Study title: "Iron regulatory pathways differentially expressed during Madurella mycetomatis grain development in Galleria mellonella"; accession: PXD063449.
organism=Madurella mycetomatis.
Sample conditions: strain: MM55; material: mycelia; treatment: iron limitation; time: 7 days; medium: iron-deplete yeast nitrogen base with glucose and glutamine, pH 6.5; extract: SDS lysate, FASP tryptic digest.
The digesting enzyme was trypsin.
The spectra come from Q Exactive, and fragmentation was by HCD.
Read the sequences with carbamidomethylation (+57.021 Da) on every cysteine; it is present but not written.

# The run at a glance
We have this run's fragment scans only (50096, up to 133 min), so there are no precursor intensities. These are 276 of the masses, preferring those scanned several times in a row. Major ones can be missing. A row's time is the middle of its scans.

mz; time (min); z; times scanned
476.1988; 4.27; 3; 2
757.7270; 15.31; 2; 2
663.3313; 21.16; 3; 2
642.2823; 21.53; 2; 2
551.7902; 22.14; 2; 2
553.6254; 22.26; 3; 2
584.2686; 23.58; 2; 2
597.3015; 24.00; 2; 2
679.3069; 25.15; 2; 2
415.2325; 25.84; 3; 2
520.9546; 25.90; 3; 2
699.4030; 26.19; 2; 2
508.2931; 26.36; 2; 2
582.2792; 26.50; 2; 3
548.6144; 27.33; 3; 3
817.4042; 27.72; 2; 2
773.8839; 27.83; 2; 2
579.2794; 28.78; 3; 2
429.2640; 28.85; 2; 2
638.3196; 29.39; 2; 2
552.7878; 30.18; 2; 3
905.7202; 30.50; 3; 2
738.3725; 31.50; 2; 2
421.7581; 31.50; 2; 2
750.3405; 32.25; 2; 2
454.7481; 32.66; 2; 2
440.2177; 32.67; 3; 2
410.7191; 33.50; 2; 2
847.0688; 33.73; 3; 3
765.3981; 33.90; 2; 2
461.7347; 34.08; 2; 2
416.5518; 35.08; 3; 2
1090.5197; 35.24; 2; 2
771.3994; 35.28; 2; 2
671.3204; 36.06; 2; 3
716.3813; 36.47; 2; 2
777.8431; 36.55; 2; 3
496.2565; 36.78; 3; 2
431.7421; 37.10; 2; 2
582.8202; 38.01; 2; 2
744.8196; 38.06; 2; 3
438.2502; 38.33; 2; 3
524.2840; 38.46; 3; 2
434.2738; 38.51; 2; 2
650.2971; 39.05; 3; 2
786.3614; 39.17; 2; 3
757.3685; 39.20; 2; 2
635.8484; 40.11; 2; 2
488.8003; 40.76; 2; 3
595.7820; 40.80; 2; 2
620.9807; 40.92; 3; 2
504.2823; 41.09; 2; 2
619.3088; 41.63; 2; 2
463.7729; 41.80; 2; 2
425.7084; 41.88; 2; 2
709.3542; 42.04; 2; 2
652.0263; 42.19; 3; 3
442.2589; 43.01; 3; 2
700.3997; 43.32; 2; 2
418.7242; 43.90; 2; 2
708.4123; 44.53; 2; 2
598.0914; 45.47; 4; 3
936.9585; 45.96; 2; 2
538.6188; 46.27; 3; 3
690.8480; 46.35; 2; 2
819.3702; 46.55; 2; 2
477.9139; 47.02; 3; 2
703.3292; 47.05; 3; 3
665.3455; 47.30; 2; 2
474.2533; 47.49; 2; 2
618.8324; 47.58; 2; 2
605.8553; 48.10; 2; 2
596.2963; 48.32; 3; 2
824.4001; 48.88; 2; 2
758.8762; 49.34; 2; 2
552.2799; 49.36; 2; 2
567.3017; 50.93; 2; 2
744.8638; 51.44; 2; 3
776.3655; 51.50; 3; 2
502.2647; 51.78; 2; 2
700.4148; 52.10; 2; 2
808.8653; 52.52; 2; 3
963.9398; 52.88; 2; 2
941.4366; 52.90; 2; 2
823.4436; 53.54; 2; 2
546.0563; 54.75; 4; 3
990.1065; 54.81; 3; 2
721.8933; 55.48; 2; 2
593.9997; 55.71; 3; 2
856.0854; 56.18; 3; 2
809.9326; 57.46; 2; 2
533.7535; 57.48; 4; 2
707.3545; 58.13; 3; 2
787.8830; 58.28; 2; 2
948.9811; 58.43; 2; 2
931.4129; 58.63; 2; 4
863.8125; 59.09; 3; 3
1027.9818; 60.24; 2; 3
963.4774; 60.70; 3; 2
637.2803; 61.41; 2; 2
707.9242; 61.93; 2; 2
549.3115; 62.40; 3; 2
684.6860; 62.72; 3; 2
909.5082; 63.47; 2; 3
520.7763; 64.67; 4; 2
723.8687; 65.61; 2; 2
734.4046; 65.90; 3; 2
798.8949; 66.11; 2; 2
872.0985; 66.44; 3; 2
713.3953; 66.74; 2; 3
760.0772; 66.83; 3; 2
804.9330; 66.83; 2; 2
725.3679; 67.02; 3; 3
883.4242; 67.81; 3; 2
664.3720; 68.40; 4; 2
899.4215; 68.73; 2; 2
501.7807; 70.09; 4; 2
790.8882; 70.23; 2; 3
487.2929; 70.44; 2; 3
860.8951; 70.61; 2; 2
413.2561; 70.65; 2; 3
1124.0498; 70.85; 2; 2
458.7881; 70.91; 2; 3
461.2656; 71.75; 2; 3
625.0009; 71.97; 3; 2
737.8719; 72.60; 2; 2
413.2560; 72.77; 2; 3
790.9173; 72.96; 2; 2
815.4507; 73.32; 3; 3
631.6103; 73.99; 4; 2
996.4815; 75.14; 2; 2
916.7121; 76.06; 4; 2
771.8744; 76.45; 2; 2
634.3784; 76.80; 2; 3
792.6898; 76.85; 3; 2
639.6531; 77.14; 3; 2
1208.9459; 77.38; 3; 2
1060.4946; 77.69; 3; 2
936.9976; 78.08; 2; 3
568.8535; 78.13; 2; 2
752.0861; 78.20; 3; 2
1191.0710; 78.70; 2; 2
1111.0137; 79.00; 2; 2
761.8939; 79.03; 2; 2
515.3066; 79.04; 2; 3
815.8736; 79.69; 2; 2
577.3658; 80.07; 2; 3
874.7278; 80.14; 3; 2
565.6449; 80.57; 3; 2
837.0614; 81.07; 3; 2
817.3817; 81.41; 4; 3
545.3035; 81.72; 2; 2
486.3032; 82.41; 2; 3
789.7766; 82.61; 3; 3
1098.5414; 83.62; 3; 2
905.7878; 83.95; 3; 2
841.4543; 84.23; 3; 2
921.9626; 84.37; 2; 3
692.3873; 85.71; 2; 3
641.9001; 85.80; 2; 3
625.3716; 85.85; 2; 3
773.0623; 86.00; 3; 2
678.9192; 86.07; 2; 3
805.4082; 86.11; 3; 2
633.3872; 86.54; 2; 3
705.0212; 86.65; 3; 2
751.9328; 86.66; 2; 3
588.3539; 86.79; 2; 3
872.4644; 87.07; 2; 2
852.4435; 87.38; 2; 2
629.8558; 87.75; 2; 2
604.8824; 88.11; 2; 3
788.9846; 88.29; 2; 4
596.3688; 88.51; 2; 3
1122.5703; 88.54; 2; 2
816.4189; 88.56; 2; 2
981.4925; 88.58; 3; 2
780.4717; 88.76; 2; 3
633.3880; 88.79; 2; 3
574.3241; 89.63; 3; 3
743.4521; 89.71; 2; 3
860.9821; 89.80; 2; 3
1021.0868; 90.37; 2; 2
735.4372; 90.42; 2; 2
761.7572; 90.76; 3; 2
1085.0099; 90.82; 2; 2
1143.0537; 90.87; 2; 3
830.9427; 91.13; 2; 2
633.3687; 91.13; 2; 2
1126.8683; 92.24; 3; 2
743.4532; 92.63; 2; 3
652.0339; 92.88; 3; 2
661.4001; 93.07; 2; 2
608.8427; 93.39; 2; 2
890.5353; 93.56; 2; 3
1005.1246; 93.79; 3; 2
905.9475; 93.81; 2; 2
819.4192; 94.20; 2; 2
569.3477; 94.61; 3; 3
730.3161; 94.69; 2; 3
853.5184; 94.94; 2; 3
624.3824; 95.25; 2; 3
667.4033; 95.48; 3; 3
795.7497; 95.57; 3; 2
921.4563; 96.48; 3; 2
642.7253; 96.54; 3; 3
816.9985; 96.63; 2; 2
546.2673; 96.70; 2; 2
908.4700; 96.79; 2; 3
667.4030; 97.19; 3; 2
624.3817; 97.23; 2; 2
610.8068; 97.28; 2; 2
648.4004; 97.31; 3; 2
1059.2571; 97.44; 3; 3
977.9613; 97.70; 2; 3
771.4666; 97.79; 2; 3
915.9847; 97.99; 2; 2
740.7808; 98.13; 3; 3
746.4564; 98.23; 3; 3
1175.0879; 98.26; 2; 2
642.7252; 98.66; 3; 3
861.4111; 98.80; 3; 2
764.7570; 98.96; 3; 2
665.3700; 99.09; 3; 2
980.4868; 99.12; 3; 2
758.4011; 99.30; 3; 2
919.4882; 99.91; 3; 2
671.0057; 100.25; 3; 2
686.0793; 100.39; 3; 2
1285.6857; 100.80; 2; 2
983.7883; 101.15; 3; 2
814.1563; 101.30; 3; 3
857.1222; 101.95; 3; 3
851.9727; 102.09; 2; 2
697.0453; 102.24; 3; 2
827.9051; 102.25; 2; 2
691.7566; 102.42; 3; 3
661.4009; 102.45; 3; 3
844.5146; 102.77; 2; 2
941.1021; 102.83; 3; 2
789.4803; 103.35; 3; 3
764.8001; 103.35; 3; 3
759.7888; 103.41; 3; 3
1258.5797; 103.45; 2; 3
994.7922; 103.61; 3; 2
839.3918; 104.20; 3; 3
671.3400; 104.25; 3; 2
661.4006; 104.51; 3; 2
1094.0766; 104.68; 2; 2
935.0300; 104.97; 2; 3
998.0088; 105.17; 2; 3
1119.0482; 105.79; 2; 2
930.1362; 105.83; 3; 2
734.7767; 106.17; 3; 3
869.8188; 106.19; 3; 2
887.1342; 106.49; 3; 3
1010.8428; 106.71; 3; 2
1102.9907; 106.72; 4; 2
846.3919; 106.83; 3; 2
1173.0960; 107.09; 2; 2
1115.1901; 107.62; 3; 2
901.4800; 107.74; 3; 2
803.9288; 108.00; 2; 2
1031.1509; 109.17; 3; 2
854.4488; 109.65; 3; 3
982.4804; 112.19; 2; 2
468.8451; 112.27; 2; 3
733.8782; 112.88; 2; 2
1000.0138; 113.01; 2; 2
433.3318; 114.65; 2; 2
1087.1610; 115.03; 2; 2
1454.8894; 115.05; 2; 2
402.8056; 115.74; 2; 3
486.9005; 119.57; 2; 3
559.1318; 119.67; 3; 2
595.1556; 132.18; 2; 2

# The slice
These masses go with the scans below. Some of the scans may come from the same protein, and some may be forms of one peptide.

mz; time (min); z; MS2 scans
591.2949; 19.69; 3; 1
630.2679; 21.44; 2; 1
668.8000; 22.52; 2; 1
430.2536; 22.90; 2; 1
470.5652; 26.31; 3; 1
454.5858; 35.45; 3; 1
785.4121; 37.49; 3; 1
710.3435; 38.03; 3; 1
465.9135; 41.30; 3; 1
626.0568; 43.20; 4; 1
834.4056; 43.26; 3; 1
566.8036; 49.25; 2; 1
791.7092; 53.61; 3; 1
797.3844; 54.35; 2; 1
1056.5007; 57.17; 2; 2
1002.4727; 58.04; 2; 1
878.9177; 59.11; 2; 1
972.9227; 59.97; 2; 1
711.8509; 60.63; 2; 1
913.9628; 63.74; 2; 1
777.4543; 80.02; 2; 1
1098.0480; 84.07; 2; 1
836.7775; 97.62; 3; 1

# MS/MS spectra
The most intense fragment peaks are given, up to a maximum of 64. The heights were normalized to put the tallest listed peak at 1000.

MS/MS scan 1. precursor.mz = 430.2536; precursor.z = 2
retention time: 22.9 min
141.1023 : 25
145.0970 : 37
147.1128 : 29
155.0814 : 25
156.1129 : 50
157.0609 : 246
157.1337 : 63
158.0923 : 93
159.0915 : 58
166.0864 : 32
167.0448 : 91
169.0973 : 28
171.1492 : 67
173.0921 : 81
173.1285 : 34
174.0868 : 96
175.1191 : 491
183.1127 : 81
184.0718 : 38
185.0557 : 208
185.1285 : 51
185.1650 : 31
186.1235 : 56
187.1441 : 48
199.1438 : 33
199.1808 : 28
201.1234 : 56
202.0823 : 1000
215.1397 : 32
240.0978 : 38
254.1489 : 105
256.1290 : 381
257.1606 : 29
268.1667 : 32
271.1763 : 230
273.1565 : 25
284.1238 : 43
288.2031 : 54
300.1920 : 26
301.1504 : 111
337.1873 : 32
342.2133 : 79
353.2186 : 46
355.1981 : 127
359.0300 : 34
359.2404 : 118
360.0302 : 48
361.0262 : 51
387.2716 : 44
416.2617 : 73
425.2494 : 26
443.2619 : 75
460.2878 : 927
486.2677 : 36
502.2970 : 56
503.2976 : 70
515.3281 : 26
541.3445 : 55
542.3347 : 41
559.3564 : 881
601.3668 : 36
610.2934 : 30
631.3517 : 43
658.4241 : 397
Peptide: SNVVTAIR 99%
Source protein: Omega-hydroxypalmitate O-feruloyl transferase (MMYC01_204046, A0A175VTY6)
Marked peaks: {"internal TA-CO": 145.0970, "internal TA-H2O": 155.0814, "internal AI-CO": 157.1337, "y1-NH3": 158.0923, "internal VV-CO": 171.1492, "internal TA": 173.0921, "internal VT-CO": 173.1285, "a2": 174.0868, "y1": 175.1191, "internal VT-H2O": 183.1127, "b2-H2O": 184.0718, "b2-NH3": 185.0557, "internal AI": 185.1285, "internal VV": 199.1438, "internal VT": 201.1234, "b2": 202.0823, "y2-NH3": 271.1763, "a3": 273.1565, "b3-NH3": 284.1238, "y2": 288.2031, "internal VVT": 300.1920, "b3": 301.1504, "y3-NH3": 342.2133, "y3": 359.2404, "y4-NH3": 443.2619, "y4": 460.2878, "y5-H2O": 541.3445, "y5-NH3": 542.3347, "y5": 559.3564, "y6": 658.4241}

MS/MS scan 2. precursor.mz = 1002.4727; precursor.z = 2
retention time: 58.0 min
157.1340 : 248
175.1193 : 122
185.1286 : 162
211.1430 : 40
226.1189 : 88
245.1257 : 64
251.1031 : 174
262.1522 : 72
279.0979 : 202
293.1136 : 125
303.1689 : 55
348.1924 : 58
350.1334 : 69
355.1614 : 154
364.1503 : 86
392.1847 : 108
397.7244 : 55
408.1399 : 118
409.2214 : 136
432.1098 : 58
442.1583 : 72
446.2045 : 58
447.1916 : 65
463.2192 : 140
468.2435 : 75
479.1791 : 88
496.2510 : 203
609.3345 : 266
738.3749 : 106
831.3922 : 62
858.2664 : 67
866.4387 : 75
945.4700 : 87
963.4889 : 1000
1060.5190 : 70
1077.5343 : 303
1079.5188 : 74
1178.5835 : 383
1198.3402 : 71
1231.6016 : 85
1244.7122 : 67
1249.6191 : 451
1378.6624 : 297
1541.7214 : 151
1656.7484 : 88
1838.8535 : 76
Peptide: ALYDYEATNPQELSFSR 99%
Source protein: Protein scd2/ral3 (MMYC01_204935, A0A175W0S6)
Marked peaks: {"a2": 157.1340, "y1": 175.1193, "b2": 185.1286, "internal PQ": 226.1189, "y2-NH3": 245.1257, "internal YD-CO": 251.1031, "y2": 262.1522, "internal YD": 279.0979, "internal YE": 293.1136, "b3": 348.1924, "internal PQE": 355.1614, "internal YEA": 364.1503, "internal LYD": 392.1847, "internal DYE": 408.1399, "y3": 409.2214, "internal YDY": 442.1583, "b4": 463.2192, "internal PQEL": 468.2435, "internal DYEA": 479.1791, "y4": 496.2510, "y5": 609.3345, "y6": 738.3749, "y7": 866.4387, "y8": 963.4889, "y9": 1077.5343, "y10": 1178.5835, "y11-H2O": 1231.6016, "y11": 1249.6191, "y12": 1378.6624, "y13": 1541.7214, "y14": 1656.7484}

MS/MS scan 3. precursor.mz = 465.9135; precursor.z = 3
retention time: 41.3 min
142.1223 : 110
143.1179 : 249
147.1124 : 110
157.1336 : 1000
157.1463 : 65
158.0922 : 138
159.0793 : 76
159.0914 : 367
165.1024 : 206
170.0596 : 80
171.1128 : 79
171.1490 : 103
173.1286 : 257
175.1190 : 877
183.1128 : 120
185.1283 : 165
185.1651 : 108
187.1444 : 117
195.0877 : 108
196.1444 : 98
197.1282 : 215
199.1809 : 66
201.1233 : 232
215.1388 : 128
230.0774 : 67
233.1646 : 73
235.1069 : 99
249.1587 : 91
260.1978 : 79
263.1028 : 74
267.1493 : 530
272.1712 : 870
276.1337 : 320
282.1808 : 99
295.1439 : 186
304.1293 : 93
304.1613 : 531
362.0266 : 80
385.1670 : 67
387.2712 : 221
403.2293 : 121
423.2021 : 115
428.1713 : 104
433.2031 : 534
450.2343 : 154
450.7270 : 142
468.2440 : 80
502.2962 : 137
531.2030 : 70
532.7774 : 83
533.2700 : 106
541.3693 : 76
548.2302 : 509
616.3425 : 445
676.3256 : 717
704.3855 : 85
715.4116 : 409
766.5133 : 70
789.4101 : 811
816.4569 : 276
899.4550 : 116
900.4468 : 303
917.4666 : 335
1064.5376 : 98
Peptide: AIFFQLKDEER 99%
Source protein: Omega-hydroxypalmitate O-feruloyl transferase (MMYC01_204046, A0A175VTY6)
Marked peaks: {"a2": 157.1336, "y1-NH3": 158.0922, "y1": 175.1190, "b2": 185.1283, "internal FF-CO": 267.1493, "internal FQ": 276.1337, "internal FF": 295.1439, "y2": 304.1613, "internal FFQ": 423.2021, "y3": 433.2031, "y7-H2O^2+": 450.2343, "y7-NH3^2+": 450.7270, "y4-NH3": 531.2030, "y8^2+": 532.7774, "y4": 548.2302, "y5": 676.3256, "y6": 789.4101, "y7-H2O": 899.4550, "y7-NH3": 900.4468, "y7": 917.4666, "y8": 1064.5376}

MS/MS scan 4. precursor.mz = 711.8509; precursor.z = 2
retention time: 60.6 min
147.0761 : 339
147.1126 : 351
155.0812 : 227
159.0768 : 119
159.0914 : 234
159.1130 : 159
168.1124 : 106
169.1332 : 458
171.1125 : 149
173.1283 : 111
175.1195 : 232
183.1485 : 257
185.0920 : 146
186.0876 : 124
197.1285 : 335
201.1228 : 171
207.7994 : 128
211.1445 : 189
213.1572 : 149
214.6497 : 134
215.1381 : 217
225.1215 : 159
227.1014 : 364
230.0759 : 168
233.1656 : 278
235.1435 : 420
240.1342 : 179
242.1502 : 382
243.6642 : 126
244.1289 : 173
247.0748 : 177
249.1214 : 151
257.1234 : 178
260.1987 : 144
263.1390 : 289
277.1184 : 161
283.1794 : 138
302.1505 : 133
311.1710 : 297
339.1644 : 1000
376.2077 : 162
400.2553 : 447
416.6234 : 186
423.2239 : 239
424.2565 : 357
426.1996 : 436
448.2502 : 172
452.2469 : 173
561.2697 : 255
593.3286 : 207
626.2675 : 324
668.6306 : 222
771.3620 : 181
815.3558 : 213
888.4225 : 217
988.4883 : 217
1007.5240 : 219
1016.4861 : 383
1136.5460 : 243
Peptide: no reliable match

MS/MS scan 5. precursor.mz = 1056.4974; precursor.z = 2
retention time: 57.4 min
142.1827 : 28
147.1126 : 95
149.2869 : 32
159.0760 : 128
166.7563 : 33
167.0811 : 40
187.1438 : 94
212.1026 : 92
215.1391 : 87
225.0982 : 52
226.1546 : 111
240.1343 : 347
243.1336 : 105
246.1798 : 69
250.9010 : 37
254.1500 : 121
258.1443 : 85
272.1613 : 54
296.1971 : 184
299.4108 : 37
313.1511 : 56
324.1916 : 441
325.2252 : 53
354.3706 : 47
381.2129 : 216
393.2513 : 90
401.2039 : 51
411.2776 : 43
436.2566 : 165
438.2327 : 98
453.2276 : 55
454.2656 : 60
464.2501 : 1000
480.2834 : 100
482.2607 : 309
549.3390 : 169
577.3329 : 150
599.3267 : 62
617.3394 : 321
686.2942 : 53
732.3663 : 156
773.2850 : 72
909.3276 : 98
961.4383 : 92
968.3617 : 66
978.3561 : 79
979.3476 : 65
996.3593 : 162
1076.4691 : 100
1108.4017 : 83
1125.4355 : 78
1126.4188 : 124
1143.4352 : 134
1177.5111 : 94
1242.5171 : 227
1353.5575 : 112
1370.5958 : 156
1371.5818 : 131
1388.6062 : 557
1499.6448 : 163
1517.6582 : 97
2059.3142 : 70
Peptide: [Gln->pyro-Glu]-QLVGTIEPNTDNDDHSFVK 99%
Source protein: Omega-hydroxypalmitate O-feruloyl transferase (MMYC01_204046, A0A175VTY6)
Marked peaks: {"y1": 147.1126, "internal GT": 159.0760, "internal TI-CO": 187.1438, "internal PN": 212.1026, "internal TI": 215.1391, "internal HS": 225.0982, "internal VGT-H2O": 240.1343, "internal IE": 243.1336, "y2": 246.1798, "internal GTI-H2O": 254.1500, "internal VGT": 258.1443, "internal GTI": 272.1613, "a3": 296.1971, "internal PNT": 313.1511, "b3": 324.1916, "b4": 381.2129, "y3": 393.2513, "internal GTIE": 401.2039, "a5": 454.2656, "b5-H2O": 464.2501, "y4": 480.2834, "b5": 482.2607, "b6-H2O": 577.3329, "y5-H2O": 599.3267, "y5": 617.3394, "y12-NH3^2+": 686.2942, "y6": 732.3663, "y8": 961.4383, "y9": 1076.4691, "y10": 1177.5111, "y12-H2O": 1370.5958, "y12-NH3": 1371.5818, "y12": 1388.6062, "y13-H2O": 1499.6448, "y13": 1517.6582}

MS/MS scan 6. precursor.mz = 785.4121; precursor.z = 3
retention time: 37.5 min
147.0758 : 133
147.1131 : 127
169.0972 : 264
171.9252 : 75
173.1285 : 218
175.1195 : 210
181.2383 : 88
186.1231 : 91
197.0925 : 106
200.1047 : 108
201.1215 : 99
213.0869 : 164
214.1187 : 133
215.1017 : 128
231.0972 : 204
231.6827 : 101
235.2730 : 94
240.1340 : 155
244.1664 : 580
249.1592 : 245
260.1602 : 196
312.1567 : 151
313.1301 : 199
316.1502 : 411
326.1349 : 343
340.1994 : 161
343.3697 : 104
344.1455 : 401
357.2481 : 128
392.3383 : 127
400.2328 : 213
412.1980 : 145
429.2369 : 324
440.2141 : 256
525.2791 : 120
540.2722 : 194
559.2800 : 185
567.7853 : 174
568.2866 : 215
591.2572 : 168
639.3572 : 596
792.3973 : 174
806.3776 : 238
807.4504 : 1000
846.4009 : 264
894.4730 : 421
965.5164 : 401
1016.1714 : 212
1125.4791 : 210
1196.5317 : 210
Peptide: QAAAEHLAAVDGAAIASPAPAAPAGR 90%
Source protein: Uncharacterized protein (MMYC01_206143, A0A175VZY3)
Marked peaks: {"y1": 175.1195, "b2": 200.1047, "internal AAA": 214.1187, "internal APA": 240.1340, "y4": 400.2328, "y6-NH3": 525.2791, "b12^2+": 567.7853, "b12^2+ isotope": 568.2866, "b6-NH3": 591.2572, "y7": 639.3572, "b8": 792.3973, "y9": 807.4504, "b9-NH3": 846.4009, "y10": 894.4730, "y11": 965.5164}

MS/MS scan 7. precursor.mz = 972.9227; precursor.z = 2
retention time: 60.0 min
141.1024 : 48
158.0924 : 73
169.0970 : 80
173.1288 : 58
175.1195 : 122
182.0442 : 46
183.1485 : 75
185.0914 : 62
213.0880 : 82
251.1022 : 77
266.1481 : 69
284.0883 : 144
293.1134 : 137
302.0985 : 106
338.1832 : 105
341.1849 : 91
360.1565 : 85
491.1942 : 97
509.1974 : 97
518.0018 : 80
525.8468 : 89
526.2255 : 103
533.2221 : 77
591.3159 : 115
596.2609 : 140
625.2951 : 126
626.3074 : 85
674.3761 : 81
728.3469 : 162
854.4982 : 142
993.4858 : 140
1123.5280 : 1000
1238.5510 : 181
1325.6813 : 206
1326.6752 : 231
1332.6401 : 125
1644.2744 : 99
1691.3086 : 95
Peptide: EGDYEIDPSTLEEEYR 90%
Source protein: Protein scd2/ral3 (MMYC01_204935, A0A175W0S6)
Marked peaks: {"y1-NH3": 158.0924, "y1": 175.1195, "b3-H2O": 284.0883, "b3": 302.0985, "y2": 338.1832, "y4": 596.2609, "y9": 1123.5280, "y10": 1238.5510}

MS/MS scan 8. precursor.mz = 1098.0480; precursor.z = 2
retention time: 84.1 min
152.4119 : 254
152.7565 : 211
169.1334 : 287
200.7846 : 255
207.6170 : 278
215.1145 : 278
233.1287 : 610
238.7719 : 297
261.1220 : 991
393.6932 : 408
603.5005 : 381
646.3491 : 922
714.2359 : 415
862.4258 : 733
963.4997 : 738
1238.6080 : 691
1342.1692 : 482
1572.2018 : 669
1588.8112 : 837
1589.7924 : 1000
Peptide: TLPYMPGPVNYVTDAITEGR at M+1 60% / something unlisted 40%
Source protein: Protein scd2/ral3 (MMYC01_204935, A0A175W0S6), if the peptide is right
Marked peaks: {"y2-NH3": 215.1145, "y6": 646.3491, "y8": 862.4258, "y11": 1238.6080, "y15": 1588.8112}

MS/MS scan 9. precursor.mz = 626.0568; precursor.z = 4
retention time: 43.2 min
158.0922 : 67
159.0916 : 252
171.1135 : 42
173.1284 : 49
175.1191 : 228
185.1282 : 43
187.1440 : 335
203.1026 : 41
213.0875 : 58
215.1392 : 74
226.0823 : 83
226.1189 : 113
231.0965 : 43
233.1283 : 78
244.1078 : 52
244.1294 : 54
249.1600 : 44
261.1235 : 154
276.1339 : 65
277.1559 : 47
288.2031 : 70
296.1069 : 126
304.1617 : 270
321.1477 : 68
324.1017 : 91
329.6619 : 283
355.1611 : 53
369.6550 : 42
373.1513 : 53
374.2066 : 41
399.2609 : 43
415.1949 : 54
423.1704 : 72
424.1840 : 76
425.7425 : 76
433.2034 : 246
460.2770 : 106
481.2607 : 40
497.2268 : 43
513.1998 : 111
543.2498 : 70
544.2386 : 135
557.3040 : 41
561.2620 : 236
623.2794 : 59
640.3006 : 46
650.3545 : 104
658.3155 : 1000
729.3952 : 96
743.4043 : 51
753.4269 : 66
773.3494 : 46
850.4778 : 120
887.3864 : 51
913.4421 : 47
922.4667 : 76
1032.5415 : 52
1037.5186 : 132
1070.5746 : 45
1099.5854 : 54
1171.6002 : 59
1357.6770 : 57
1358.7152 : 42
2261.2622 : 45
Peptide: KTEEFQLRPLGWENDPQEER 99%
Source protein: Omega-hydroxypalmitate O-feruloyl transferase (MMYC01_204046, A0A175VTY6)
Marked peaks: {"y1-NH3": 158.0922, "imm(W)": 159.0916, "internal LG": 171.1135, "y1": 175.1191, "internal TE-CO": 203.1026, "internal DP": 213.0875, "internal PQ": 226.1189, "internal TE": 231.0965, "internal GW": 244.1078, "internal FQ": 276.1339, "y2": 304.1617, "y5-NH3^2+": 321.1477, "y5^2+": 329.6619, "internal PQE": 355.1611, "internal GWE": 373.1513, "y3-H2O": 415.1949, "y3": 433.2034, "y4-H2O": 543.2498, "y4-NH3": 544.2386, "y4": 561.2620, "y5-H2O": 640.3006, "b11^2+": 650.3545, "y5": 658.3155, "b12^2+": 743.4043, "y6": 773.3494, "y7": 887.3864, "b15-H2O^2+": 913.4421, "b8": 1032.5415}

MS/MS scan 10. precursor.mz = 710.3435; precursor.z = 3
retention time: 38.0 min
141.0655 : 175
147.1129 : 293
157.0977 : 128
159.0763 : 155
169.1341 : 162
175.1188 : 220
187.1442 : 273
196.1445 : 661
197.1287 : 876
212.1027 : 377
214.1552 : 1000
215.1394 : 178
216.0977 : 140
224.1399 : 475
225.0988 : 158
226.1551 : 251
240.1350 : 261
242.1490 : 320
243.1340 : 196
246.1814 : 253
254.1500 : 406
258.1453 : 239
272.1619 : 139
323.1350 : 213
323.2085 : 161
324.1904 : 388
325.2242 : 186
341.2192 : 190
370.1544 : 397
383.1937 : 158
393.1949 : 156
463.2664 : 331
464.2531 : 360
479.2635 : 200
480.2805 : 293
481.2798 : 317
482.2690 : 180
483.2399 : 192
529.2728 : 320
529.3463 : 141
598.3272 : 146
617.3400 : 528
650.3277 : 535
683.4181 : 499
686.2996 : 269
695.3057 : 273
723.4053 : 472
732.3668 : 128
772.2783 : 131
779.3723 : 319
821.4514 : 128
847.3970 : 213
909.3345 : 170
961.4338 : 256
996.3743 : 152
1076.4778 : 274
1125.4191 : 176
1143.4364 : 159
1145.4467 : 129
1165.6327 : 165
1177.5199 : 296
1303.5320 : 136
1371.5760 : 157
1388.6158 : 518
Against scan 5, the neutral mass is about 17.03 Da heavier. Shared peaks include that scan's y2, y4, y5, y6, y8, y9, y10 and y12. Shifted by that mass: scan 5's b3 to 341.2192.
Peptide: QLVGTIEPNTDNDDHSFVK 99%
Source protein: Omega-hydroxypalmitate O-feruloyl transferase (MMYC01_204046, A0A175VTY6)
Marked peaks: {"internal GT-H2O": 141.0655, "y1": 147.1129, "internal VG": 157.0977, "internal GT": 159.0763, "internal TI-CO": 187.1442, "y3^2+": 197.1287, "internal PN": 212.1027, "a2": 214.1552, "internal TI": 215.1394, "internal NT": 216.0977, "b2-H2O": 224.1399, "internal HS": 225.0988, "internal VGT-H2O": 240.1350, "b2": 242.1490, "internal IE": 243.1340, "y2": 246.1814, "internal GTI-H2O": 254.1500, "internal VGT": 258.1453, "internal GTI": 272.1619, "b3-H2O": 323.2085, "b3-NH3": 324.1904, "b3": 341.2192, "y4": 480.2805, "b5-H2O": 481.2798, "y5": 617.3400, "y12-NH3^2+": 686.2996, "b7-H2O": 723.4053, "y6": 732.3668, "b8-NH3": 821.4514, "y7": 847.3970, "y8": 961.4338, "y9": 1076.4778, "y10": 1177.5199, "y12-NH3": 1371.5760, "y12": 1388.6158}

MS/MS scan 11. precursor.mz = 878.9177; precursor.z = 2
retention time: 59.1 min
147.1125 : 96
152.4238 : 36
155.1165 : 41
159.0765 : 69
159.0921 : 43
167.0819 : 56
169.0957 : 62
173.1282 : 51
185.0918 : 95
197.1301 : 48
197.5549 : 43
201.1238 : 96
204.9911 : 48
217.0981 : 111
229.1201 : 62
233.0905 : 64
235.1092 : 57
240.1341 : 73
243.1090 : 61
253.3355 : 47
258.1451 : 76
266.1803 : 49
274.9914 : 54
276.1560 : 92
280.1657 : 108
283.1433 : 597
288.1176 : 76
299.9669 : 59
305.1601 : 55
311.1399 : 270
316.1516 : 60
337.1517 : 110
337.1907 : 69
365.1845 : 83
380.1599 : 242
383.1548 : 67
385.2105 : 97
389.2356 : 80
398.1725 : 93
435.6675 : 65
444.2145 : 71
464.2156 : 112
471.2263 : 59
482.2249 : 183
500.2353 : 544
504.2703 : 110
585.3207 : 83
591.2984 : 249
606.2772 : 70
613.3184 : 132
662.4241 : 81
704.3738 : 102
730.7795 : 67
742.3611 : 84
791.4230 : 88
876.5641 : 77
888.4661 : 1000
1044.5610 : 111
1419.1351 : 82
Peptide: YFSAEDGVPSISDIEK 99%
Source protein: Omega-hydroxypalmitate O-feruloyl transferase (MMYC01_204046, A0A175VTY6)
Marked peaks: {"y1": 147.1125, "internal SA": 159.0765, "internal PS-H2O": 167.0819, "internal SI-CO": 173.1282, "internal PS": 185.0918, "internal VP": 197.1301, "internal SI": 201.1238, "internal FS-H2O": 217.0981, "internal DI": 229.1201, "internal FS": 235.1092, "y2-H2O": 258.1451, "y2": 276.1560, "a2": 283.1433, "internal SAE": 288.1176, "b2": 311.1399, "internal ISD": 316.1516, "b3-H2O": 380.1599, "internal PSIS": 385.2105, "y3": 389.2356, "b3": 398.1725, "internal PSISD": 500.2353, "y4": 504.2703, "y5": 591.2984, "internal PSISDI": 613.3184, "y6": 704.3738, "y7": 791.4230, "y8": 888.4661, "y10": 1044.5610}

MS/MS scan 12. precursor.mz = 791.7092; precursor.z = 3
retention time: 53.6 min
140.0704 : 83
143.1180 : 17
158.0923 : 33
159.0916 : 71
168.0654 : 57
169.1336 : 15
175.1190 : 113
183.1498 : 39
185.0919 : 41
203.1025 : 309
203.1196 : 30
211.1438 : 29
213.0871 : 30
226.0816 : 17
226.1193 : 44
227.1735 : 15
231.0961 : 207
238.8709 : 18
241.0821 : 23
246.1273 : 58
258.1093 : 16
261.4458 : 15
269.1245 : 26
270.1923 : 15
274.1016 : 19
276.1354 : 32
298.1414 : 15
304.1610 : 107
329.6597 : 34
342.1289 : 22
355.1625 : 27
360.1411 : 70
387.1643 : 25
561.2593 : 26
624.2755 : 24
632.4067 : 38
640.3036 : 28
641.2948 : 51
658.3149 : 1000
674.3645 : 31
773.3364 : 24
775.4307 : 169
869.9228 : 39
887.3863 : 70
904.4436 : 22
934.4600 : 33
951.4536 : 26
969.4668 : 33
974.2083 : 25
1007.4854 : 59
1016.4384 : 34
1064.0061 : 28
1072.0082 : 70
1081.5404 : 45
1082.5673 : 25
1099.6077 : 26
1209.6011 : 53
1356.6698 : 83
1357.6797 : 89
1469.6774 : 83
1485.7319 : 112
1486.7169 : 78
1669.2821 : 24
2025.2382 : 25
Against scan 9, this peptide measures about 128.09 Da lighter. Shared peaks include scan 9's y1, y2, y4, y5, y5^2+, y6 and y7. Shifted by that mass: that scan's b8 to 904.4436 (b7 here).
Peptide: TEEFQLRPLGWENDPQEER 99%
Source protein: Omega-hydroxypalmitate O-feruloyl transferase (MMYC01_204046, A0A175VTY6)
Marked peaks: {"y1-NH3": 158.0923, "imm(W)": 159.0916, "y1": 175.1190, "internal PL-CO": 183.1498, "a2": 203.1025, "internal PL": 211.1438, "b2-H2O": 213.0871, "internal PQ": 226.1193, "b2": 231.0961, "internal QE": 258.1093, "internal LR": 270.1923, "internal FQ": 276.1354, "y2": 304.1610, "y5^2+": 329.6597, "b3-H2O": 342.1289, "b3": 360.1411, "y4": 561.2593, "y5-H2O": 640.3036, "y5-NH3": 641.2948, "y5": 658.3149, "y6": 773.3364, "y14^2+": 869.9228, "y7": 887.3863, "b7": 904.4436, "y16^2+": 1007.4854, "y8": 1016.4384, "y17^2+": 1072.0082, "b11": 1357.6797, "y12": 1469.6774, "b12": 1486.7169}

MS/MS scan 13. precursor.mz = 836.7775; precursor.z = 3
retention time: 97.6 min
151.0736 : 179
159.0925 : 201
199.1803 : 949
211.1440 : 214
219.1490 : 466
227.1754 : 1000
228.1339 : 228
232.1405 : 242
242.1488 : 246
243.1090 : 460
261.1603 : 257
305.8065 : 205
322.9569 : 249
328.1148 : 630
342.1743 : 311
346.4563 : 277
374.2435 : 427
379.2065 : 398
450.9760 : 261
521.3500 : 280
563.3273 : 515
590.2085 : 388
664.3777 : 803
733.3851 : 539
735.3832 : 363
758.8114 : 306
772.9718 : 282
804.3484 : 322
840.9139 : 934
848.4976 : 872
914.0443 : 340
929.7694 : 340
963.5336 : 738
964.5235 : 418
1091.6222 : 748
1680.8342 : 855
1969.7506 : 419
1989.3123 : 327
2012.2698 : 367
Peptide: ILFVQNLPDDFDKDALTAIFGR 90%
Source protein: U2 small nuclear ribonucleoprotein B (MMYC01_205233, A0A175W0A2)
Marked peaks: {"a2": 199.1803, "internal LP": 211.1440, "b2": 227.1754, "internal VQ": 228.1339, "y2": 232.1405, "internal QN": 243.1090, "internal LF": 261.1603, "internal PDD": 328.1148, "internal VQN": 342.1743, "b3": 374.2435, "y3": 379.2065, "y5": 563.3273, "internal PDDFD": 590.2085, "y6": 664.3777, "y15^2+": 840.9139, "y8": 848.4976, "y9": 963.5336, "y10": 1091.6222, "y15": 1680.8342}

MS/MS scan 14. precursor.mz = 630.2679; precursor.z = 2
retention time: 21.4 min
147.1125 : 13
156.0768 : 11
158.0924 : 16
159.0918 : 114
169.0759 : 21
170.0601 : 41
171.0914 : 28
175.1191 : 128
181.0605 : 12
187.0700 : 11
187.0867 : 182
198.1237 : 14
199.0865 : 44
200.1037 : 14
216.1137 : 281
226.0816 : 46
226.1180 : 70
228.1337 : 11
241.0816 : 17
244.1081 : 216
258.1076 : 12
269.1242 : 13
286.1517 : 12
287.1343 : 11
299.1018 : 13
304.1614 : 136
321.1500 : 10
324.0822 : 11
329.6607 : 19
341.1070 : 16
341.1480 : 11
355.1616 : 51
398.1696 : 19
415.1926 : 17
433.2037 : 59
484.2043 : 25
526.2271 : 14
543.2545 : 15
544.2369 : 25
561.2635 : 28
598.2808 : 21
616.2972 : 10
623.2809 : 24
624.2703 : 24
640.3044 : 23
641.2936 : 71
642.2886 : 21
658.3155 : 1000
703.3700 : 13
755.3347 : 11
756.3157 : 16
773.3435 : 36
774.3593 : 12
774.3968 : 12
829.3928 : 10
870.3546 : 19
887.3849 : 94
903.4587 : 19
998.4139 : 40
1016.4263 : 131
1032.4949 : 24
Against scan 12, the neutral mass is about 1113.58 Da lighter. The peaks in common include that scan's y1, y2, y4, y5, y5^2+, y6, y7 and y8.
Peptide: GWENDPQEER 99%
Source protein: Omega-hydroxypalmitate O-feruloyl transferase (MMYC01_204046, A0A175VTY6)
Marked peaks: {"y1-NH3": 158.0924, "imm(W)": 159.0918, "y1": 175.1191, "internal PQ-CO": 198.1237, "a2": 216.1137, "internal PQ": 226.1180, "b2": 244.1081, "internal QE": 258.1076, "y2-H2O": 286.1517, "y2-NH3": 287.1343, "y2": 304.1614, "y5-NH3^2+": 321.1500, "y5^2+": 329.6607, "internal DPQ": 341.1480, "internal PQE": 355.1616, "y3-H2O": 415.1926, "y3": 433.2037, "internal PQEE": 484.2043, "y4-H2O": 543.2545, "y4-NH3": 544.2369, "y4": 561.2635, "y5-H2O": 640.3044, "y5-NH3": 641.2936, "y5": 658.3155, "y6-H2O": 755.3347, "y6-NH3": 756.3157, "y6": 773.3435, "y7-NH3": 870.3546, "y7": 887.3849, "y8-H2O": 998.4139, "y8": 1016.4263}

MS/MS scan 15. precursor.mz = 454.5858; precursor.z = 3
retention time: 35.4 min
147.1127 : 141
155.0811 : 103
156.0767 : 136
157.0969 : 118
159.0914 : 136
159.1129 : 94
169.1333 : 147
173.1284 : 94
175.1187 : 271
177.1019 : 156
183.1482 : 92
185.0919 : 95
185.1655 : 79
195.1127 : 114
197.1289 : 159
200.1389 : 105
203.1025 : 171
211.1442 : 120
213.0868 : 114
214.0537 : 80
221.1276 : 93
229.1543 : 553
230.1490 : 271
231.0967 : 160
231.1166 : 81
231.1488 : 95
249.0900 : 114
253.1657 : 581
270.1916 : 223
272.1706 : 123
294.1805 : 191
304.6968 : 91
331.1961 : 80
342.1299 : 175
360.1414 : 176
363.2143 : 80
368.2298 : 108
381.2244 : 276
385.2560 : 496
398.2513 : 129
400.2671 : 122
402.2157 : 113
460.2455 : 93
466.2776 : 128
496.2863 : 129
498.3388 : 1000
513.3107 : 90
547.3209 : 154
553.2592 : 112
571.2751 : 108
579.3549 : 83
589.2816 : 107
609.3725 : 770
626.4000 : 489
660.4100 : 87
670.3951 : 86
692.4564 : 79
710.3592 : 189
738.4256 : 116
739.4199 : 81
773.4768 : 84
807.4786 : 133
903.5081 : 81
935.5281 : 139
Peptide: TKTEEFQLRPL 99%
Source protein: Omega-hydroxypalmitate O-feruloyl transferase (MMYC01_204046, A0A175VTY6)
Marked peaks: {"b3-H2O^2+": 157.0969, "y2-H2O": 211.1442, "y2": 229.1543, "b2": 230.1490, "b3": 331.1961, "internal TEE-H2O": 342.1299, "internal TEE": 360.1414, "y3-NH3": 368.2298, "y3": 385.2560, "internal QLR": 398.2513, "b4": 460.2455, "y4": 498.3388, "b5-H2O": 571.2751, "b5": 589.2816, "y5-NH3": 609.3725, "y5": 626.4000, "y6": 773.4768}

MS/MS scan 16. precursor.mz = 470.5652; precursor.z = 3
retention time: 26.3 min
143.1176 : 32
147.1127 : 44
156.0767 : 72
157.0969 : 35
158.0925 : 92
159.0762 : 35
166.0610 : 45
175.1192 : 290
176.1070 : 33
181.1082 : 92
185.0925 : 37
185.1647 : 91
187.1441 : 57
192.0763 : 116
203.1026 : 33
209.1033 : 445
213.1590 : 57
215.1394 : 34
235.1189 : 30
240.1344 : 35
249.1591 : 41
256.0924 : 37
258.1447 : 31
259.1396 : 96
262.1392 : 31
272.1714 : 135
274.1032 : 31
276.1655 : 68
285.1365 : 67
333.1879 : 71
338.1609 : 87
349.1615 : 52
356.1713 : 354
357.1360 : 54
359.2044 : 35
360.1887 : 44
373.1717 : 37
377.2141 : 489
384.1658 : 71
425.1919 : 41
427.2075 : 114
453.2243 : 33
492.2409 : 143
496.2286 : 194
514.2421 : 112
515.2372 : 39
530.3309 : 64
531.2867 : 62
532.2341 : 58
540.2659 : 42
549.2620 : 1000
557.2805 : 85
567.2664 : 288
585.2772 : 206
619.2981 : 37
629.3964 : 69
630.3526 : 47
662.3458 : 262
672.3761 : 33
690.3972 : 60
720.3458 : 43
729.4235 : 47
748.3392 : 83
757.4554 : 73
Peptide: AHFASAYLGDTTR 99%
Source protein: Omega-hydroxypalmitate O-feruloyl transferase (MMYC01_204046, A0A175VTY6)
Marked peaks: {"y1-NH3": 158.0925, "internal AS": 159.0762, "y1": 175.1192, "a2": 181.1082, "internal TT-H2O": 185.0925, "internal TT": 203.1026, "b2": 209.1033, "internal GDT-H2O": 256.0924, "y2-NH3": 259.1396, "internal GDT": 274.1032, "y2": 276.1655, "internal HF": 285.1365, "b3-H2O": 338.1609, "b3": 356.1713, "y3-H2O": 359.2044, "y3-NH3": 360.1887, "y3": 377.2141, "b4": 427.2075, "y4": 492.2409, "b5-H2O": 496.2286, "b5": 514.2421, "y5-NH3": 532.2341, "y5": 549.2620, "a6": 557.2805, "b6-H2O": 567.2664, "b6": 585.2772, "y6": 662.3458, "a7": 720.3458, "b7": 748.3392}

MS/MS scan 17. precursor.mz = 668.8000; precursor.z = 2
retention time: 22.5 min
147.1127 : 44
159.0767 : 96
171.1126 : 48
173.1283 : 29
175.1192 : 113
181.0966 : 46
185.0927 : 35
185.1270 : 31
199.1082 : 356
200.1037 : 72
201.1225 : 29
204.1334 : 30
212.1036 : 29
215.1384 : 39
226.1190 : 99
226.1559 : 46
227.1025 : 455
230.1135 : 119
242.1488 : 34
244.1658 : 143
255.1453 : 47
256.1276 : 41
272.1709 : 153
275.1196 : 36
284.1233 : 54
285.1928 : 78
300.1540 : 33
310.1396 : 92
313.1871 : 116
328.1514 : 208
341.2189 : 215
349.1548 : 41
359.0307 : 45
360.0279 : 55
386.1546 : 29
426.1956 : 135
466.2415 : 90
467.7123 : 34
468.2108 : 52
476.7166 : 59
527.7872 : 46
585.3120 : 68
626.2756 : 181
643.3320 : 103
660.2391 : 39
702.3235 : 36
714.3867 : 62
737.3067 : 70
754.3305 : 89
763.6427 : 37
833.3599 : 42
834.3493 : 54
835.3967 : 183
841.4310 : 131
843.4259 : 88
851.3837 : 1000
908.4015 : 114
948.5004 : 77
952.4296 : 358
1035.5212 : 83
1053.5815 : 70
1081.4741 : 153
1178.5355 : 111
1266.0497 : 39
Peptide: GTPETPQCGFSR 99%
Source protein: Monothiol glutaredoxin-5, mitochondrial (MMYC01_209085, A0A175VTI9)
Marked peaks: {"b2": 159.0767, "y1": 175.1192, "b3": 256.1276, "internal TPE-H2O": 310.1396, "internal TPE": 328.1514, "y7^2+": 426.1956, "y4": 466.2415, "y8-H2O^2+": 467.7123, "b5-H2O": 468.2108, "y8^2+": 476.7166, "y5": 626.2756, "y6-NH3": 737.3067, "y6": 754.3305, "y7-NH3": 834.3493, "y7": 851.3837, "y8": 952.4296, "y9": 1081.4741, "y10": 1178.5355}

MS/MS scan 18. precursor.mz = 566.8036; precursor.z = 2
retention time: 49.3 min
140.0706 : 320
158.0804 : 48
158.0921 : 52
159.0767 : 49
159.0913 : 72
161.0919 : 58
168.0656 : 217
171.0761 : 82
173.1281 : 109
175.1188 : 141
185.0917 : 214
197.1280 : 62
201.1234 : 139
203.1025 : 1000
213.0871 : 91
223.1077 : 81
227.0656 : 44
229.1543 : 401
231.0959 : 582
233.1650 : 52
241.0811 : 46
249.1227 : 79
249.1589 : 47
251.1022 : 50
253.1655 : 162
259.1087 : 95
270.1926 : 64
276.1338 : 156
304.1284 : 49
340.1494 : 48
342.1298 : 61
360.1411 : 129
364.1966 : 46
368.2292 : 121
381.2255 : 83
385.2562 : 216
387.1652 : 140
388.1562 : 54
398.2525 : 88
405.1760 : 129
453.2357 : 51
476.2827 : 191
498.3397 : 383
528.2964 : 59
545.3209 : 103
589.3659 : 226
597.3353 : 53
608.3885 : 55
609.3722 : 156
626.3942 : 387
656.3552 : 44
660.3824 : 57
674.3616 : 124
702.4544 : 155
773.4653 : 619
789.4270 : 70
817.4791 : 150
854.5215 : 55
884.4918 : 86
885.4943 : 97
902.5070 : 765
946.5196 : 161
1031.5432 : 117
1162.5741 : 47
Against scan 15, this peptide measures about 229.14 Da lighter. The peaks in common include that scan's y2, y3, y4, y5 and y6. Moved by the same mass: scan 15's b4 to 231.0959 (b2 here), b5 to 360.1411 (b3 here).
Peptide: TEEFQLRPL 99%
Source protein: Omega-hydroxypalmitate O-feruloyl transferase (MMYC01_204046, A0A175VTY6)
Marked peaks: {"a2": 203.1025, "b2-H2O": 213.0871, "y2": 229.1543, "b2": 231.0959, "internal LR": 270.1926, "internal FQ": 276.1338, "b3-H2O": 342.1298, "b3": 360.1411, "y3-NH3": 368.2292, "y3": 385.2562, "internal EFQ-H2O": 387.1652, "internal QLR": 398.2525, "internal EFQ": 405.1760, "y4": 498.3397, "internal FQLR": 545.3209, "y5-NH3": 609.3722, "y5": 626.3942, "y6": 773.4653, "y7-H2O": 884.4918, "y7-NH3": 885.4943, "y7": 902.5070, "y8": 1031.5432}

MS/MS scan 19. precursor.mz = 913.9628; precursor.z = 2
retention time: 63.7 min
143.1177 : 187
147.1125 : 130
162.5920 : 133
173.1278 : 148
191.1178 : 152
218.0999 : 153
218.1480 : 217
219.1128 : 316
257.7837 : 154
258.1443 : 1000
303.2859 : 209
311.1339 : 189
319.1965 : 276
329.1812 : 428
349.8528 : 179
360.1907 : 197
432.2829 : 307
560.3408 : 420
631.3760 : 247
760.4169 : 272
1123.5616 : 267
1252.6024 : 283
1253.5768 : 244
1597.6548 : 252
Peptide: SGIAFVEYEAEAGAITAK 99%
Source protein: U2 small nuclear ribonucleoprotein B (MMYC01_205233, A0A175W0A2)
Marked peaks: {"y1": 147.1125, "internal AF-CO": 191.1178, "y2": 218.1480, "internal AF": 219.1128, "b3": 258.1443, "y3": 319.1965, "b4": 329.1812, "y4": 432.2829, "y6": 560.3408, "y7": 631.3760, "y8": 760.4169, "y11": 1123.5616, "y12": 1252.6024}

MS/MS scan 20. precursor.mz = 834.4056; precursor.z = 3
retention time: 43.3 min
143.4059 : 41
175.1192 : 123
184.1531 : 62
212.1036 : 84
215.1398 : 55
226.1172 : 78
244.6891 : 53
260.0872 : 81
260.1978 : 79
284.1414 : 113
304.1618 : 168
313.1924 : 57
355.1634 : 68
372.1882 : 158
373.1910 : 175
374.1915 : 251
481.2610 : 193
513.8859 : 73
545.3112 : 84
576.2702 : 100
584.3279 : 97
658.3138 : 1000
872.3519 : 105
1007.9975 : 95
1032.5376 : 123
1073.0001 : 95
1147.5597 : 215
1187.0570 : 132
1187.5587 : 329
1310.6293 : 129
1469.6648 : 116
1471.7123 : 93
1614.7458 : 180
Same neutral mass as scan 9, at another charge and at about the same time. Shared peaks include that scan's b8, y1, y2 and y5.
Peptide: KTEEFQLRPLGWENDPQEER 90%
Source protein: Omega-hydroxypalmitate O-feruloyl transferase (MMYC01_204046, A0A175VTY6)
Marked peaks: {"y1": 175.1192, "y2": 304.1618, "internal PQE": 355.1634, "y5": 658.3138, "b8": 1032.5376, "y19^2+": 1187.0570, "y19^2+ isotope": 1187.5587, "y12": 1469.6648}

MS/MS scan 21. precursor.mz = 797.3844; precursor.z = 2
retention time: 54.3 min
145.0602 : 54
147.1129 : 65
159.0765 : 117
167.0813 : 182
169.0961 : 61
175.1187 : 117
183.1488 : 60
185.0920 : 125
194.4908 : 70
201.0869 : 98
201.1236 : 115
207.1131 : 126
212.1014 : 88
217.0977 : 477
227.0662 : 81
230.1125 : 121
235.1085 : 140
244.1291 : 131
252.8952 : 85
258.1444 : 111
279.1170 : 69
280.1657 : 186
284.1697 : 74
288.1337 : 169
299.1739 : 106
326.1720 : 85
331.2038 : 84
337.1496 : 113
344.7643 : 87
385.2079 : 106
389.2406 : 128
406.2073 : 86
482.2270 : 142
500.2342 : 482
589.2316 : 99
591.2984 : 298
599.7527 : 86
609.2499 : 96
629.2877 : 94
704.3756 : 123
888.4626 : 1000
Compared with scan 11, this peptide measures about 163.07 Da lighter. The peaks in common include scan 11's y1, y3, y5, y6 and y8. Moved by the same mass: scan 11's b3 to 235.1085 (b2 here).
Peptide: FSAEDGVPSISDIEK 90%
Source protein: Omega-hydroxypalmitate O-feruloyl transferase (MMYC01_204046, A0A175VTY6)
Marked peaks: {"y1": 147.1129, "internal SA": 159.0765, "internal PS-H2O": 167.0813, "internal PS": 185.0920, "internal AE": 201.0869, "internal SI": 201.1236, "a2": 207.1131, "b2-H2O": 217.0977, "b2": 235.1085, "y2-H2O": 258.1444, "b3-H2O": 288.1337, "internal PSIS": 385.2079, "y3": 389.2406, "internal PSISD": 500.2342, "b6-H2O": 589.2316, "y5": 591.2984, "y6": 704.3756, "y8": 888.4626}

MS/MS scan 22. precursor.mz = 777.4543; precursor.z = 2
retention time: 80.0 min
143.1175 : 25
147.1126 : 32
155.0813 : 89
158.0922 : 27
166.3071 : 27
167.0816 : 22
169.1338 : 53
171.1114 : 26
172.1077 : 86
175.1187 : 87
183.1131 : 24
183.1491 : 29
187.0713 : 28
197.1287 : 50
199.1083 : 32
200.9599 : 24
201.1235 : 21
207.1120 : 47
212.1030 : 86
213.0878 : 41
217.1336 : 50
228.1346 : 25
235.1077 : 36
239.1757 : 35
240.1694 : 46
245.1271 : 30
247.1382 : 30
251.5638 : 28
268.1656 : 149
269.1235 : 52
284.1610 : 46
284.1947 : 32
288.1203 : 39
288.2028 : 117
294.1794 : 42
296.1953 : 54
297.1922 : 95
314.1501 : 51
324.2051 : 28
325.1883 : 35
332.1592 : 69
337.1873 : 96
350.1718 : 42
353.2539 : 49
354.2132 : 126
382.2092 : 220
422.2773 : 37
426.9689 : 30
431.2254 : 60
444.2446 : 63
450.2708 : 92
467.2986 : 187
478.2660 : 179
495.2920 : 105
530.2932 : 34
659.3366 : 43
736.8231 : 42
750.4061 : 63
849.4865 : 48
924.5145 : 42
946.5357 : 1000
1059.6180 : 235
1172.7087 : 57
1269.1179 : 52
Peptide: LGGPGLIPVSFVEIR 99%
Source protein: Protein scd2/ral3 (MMYC01_204935, A0A175W0S6)
Marked peaks: {"a2": 143.1175, "internal GP": 155.0813, "y1-NH3": 158.0922, "internal PV-CO": 169.1338, "b2": 171.1114, "y1": 175.1187, "internal PV": 197.1287, "internal SF-CO": 207.1120, "internal GGP": 212.1030, "b3": 228.1346, "internal SF": 235.1077, "internal PGL": 268.1656, "internal GGPG": 269.1235, "internal PVS": 284.1610, "internal GLI": 284.1947, "y2": 288.2028, "a4": 297.1922, "b4": 325.1883, "a5": 354.2132, "b5": 382.2092, "internal PVSF": 431.2254, "a6": 467.2986, "b6": 495.2920, "internal PVSFV": 530.2932, "internal PVSFVE": 659.3366, "y6": 750.4061, "y7": 849.4865, "y8": 946.5357, "y9": 1059.6180, "y10": 1172.7087}

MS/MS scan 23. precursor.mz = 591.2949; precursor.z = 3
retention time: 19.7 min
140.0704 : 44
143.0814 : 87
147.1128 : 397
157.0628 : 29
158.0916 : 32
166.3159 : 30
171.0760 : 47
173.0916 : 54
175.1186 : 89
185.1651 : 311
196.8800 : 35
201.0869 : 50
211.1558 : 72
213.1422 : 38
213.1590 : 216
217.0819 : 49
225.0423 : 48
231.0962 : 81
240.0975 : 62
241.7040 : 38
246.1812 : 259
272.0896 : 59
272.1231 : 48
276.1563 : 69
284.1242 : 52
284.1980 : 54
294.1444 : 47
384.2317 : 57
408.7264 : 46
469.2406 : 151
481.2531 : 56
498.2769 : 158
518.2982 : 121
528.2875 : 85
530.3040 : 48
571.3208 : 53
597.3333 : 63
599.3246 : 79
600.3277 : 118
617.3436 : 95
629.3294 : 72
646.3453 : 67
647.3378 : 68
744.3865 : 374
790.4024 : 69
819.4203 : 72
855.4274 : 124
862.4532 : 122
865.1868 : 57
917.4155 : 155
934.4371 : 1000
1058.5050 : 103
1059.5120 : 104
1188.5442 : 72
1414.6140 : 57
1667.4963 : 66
Peptide: VLAAETEGEQPEGGKKE 90%
Source protein: Monothiol glutaredoxin-5, mitochondrial (MMYC01_209085, A0A175VTI9)
Marked peaks: {"a2": 185.1651, "b2": 213.1590, "internal AAE": 272.1231, "y2": 276.1563, "internal PEG": 284.1242, "b3": 284.1980, "internal PEGGK": 469.2406, "y5": 518.2982, "internal PEGGKK": 597.3333, "y6-H2O": 629.3294, "y6": 647.3378, "y7": 744.3865, "y8-NH3": 855.4274, "y10": 1058.5050, "y10 isotope": 1059.5120}

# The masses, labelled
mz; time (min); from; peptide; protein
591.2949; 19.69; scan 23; VLAAETEGEQPEGGKKE; Monothiol glutaredoxin-5, mitochondrial (A0A175VTI9)
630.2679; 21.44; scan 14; GWENDPQEER; Omega-hydroxypalmitate O-feruloyl transferase (A0A175VTY6)
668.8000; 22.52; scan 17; GTPETPQCGFSR; Monothiol glutaredoxin-5, mitochondrial (A0A175VTI9)
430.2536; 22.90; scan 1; SNVVTAIR; Omega-hydroxypalmitate O-feruloyl transferase (A0A175VTY6)
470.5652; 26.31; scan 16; AHFASAYLGDTTR; Omega-hydroxypalmitate O-feruloyl transferase (A0A175VTY6)
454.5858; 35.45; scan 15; TKTEEFQLRPL; Omega-hydroxypalmitate O-feruloyl transferase (A0A175VTY6)
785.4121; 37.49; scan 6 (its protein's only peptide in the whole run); QAAAEHLAAVDGAAIASPAPAAPAGR; Uncharacterized protein (A0A175VZY3) (rests on one peptide)
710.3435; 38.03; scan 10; QLVGTIEPNTDNDDHSFVK; Omega-hydroxypalmitate O-feruloyl transferase (A0A175VTY6)
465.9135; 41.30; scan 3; AIFFQLKDEER; Omega-hydroxypalmitate O-feruloyl transferase (A0A175VTY6)
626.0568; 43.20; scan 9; KTEEFQLRPLGWENDPQEER; Omega-hydroxypalmitate O-feruloyl transferase (A0A175VTY6)
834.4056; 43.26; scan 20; KTEEFQLRPLGWENDPQEER; Omega-hydroxypalmitate O-feruloyl transferase (A0A175VTY6)
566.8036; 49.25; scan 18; TEEFQLRPL; Omega-hydroxypalmitate O-feruloyl transferase (A0A175VTY6)
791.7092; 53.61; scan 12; TEEFQLRPLGWENDPQEER; Omega-hydroxypalmitate O-feruloyl transferase (A0A175VTY6)
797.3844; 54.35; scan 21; FSAEDGVPSISDIEK; Omega-hydroxypalmitate O-feruloyl transferase (A0A175VTY6)
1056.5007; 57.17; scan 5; [Gln->pyro-Glu]-QLVGTIEPNTDNDDHSFVK; Omega-hydroxypalmitate O-feruloyl transferase (A0A175VTY6)
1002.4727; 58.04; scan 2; ALYDYEATNPQELSFSR; Protein scd2/ral3 (A0A175W0S6)
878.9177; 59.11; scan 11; YFSAEDGVPSISDIEK; Omega-hydroxypalmitate O-feruloyl transferase (A0A175VTY6)
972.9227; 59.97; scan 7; EGDYEIDPSTLEEEYR; Protein scd2/ral3 (A0A175W0S6)
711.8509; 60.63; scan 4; no label; -
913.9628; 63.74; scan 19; SGIAFVEYEAEAGAITAK; U2 small nuclear ribonucleoprotein B (A0A175W0A2)
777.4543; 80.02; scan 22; LGGPGLIPVSFVEIR; Protein scd2/ral3 (A0A175W0S6)
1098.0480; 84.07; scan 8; TLPYMPGPVNYVTDAITEGR at M+1 (uncertain); Protein scd2/ral3 (A0A175W0S6), if the peptide is right
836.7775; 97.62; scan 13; ILFVQNLPDDFDKDALTAIFGR; U2 small nuclear ribonucleoprotein B (A0A175W0A2)

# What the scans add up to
- Scans 1, 3, 5, 9, 10, 11, 12, 14, 15, 16, 18, 20 and 21: 11 peptides of Omega-hydroxypalmitate O-feruloyl transferase (MMYC01_204046, A0A175VTY6). These scans cover residues 2-22, 40-58, 70-88 and 100-128 of its 472 residues.
- Scans 2, 7 and 22: 3 peptides of Protein scd2/ral3 (MMYC01_204935, A0A175W0S6). These scans cover residues 70-86, 220-234 and 472-487 of its 634 residues. Scan 8 may belong here too.
- Scans 13 and 19: 2 peptides of U2 small nuclear ribonucleoprotein B (MMYC01_205233, A0A175W0A2). These scans cover residues 174-195 and 209-226 of its 248 residues.
- Scans 17 and 23: 2 peptides of Monothiol glutaredoxin-5, mitochondrial (MMYC01_209085, A0A175VTI9). These scans cover residues 65-76 and 150-166 of its 166 residues.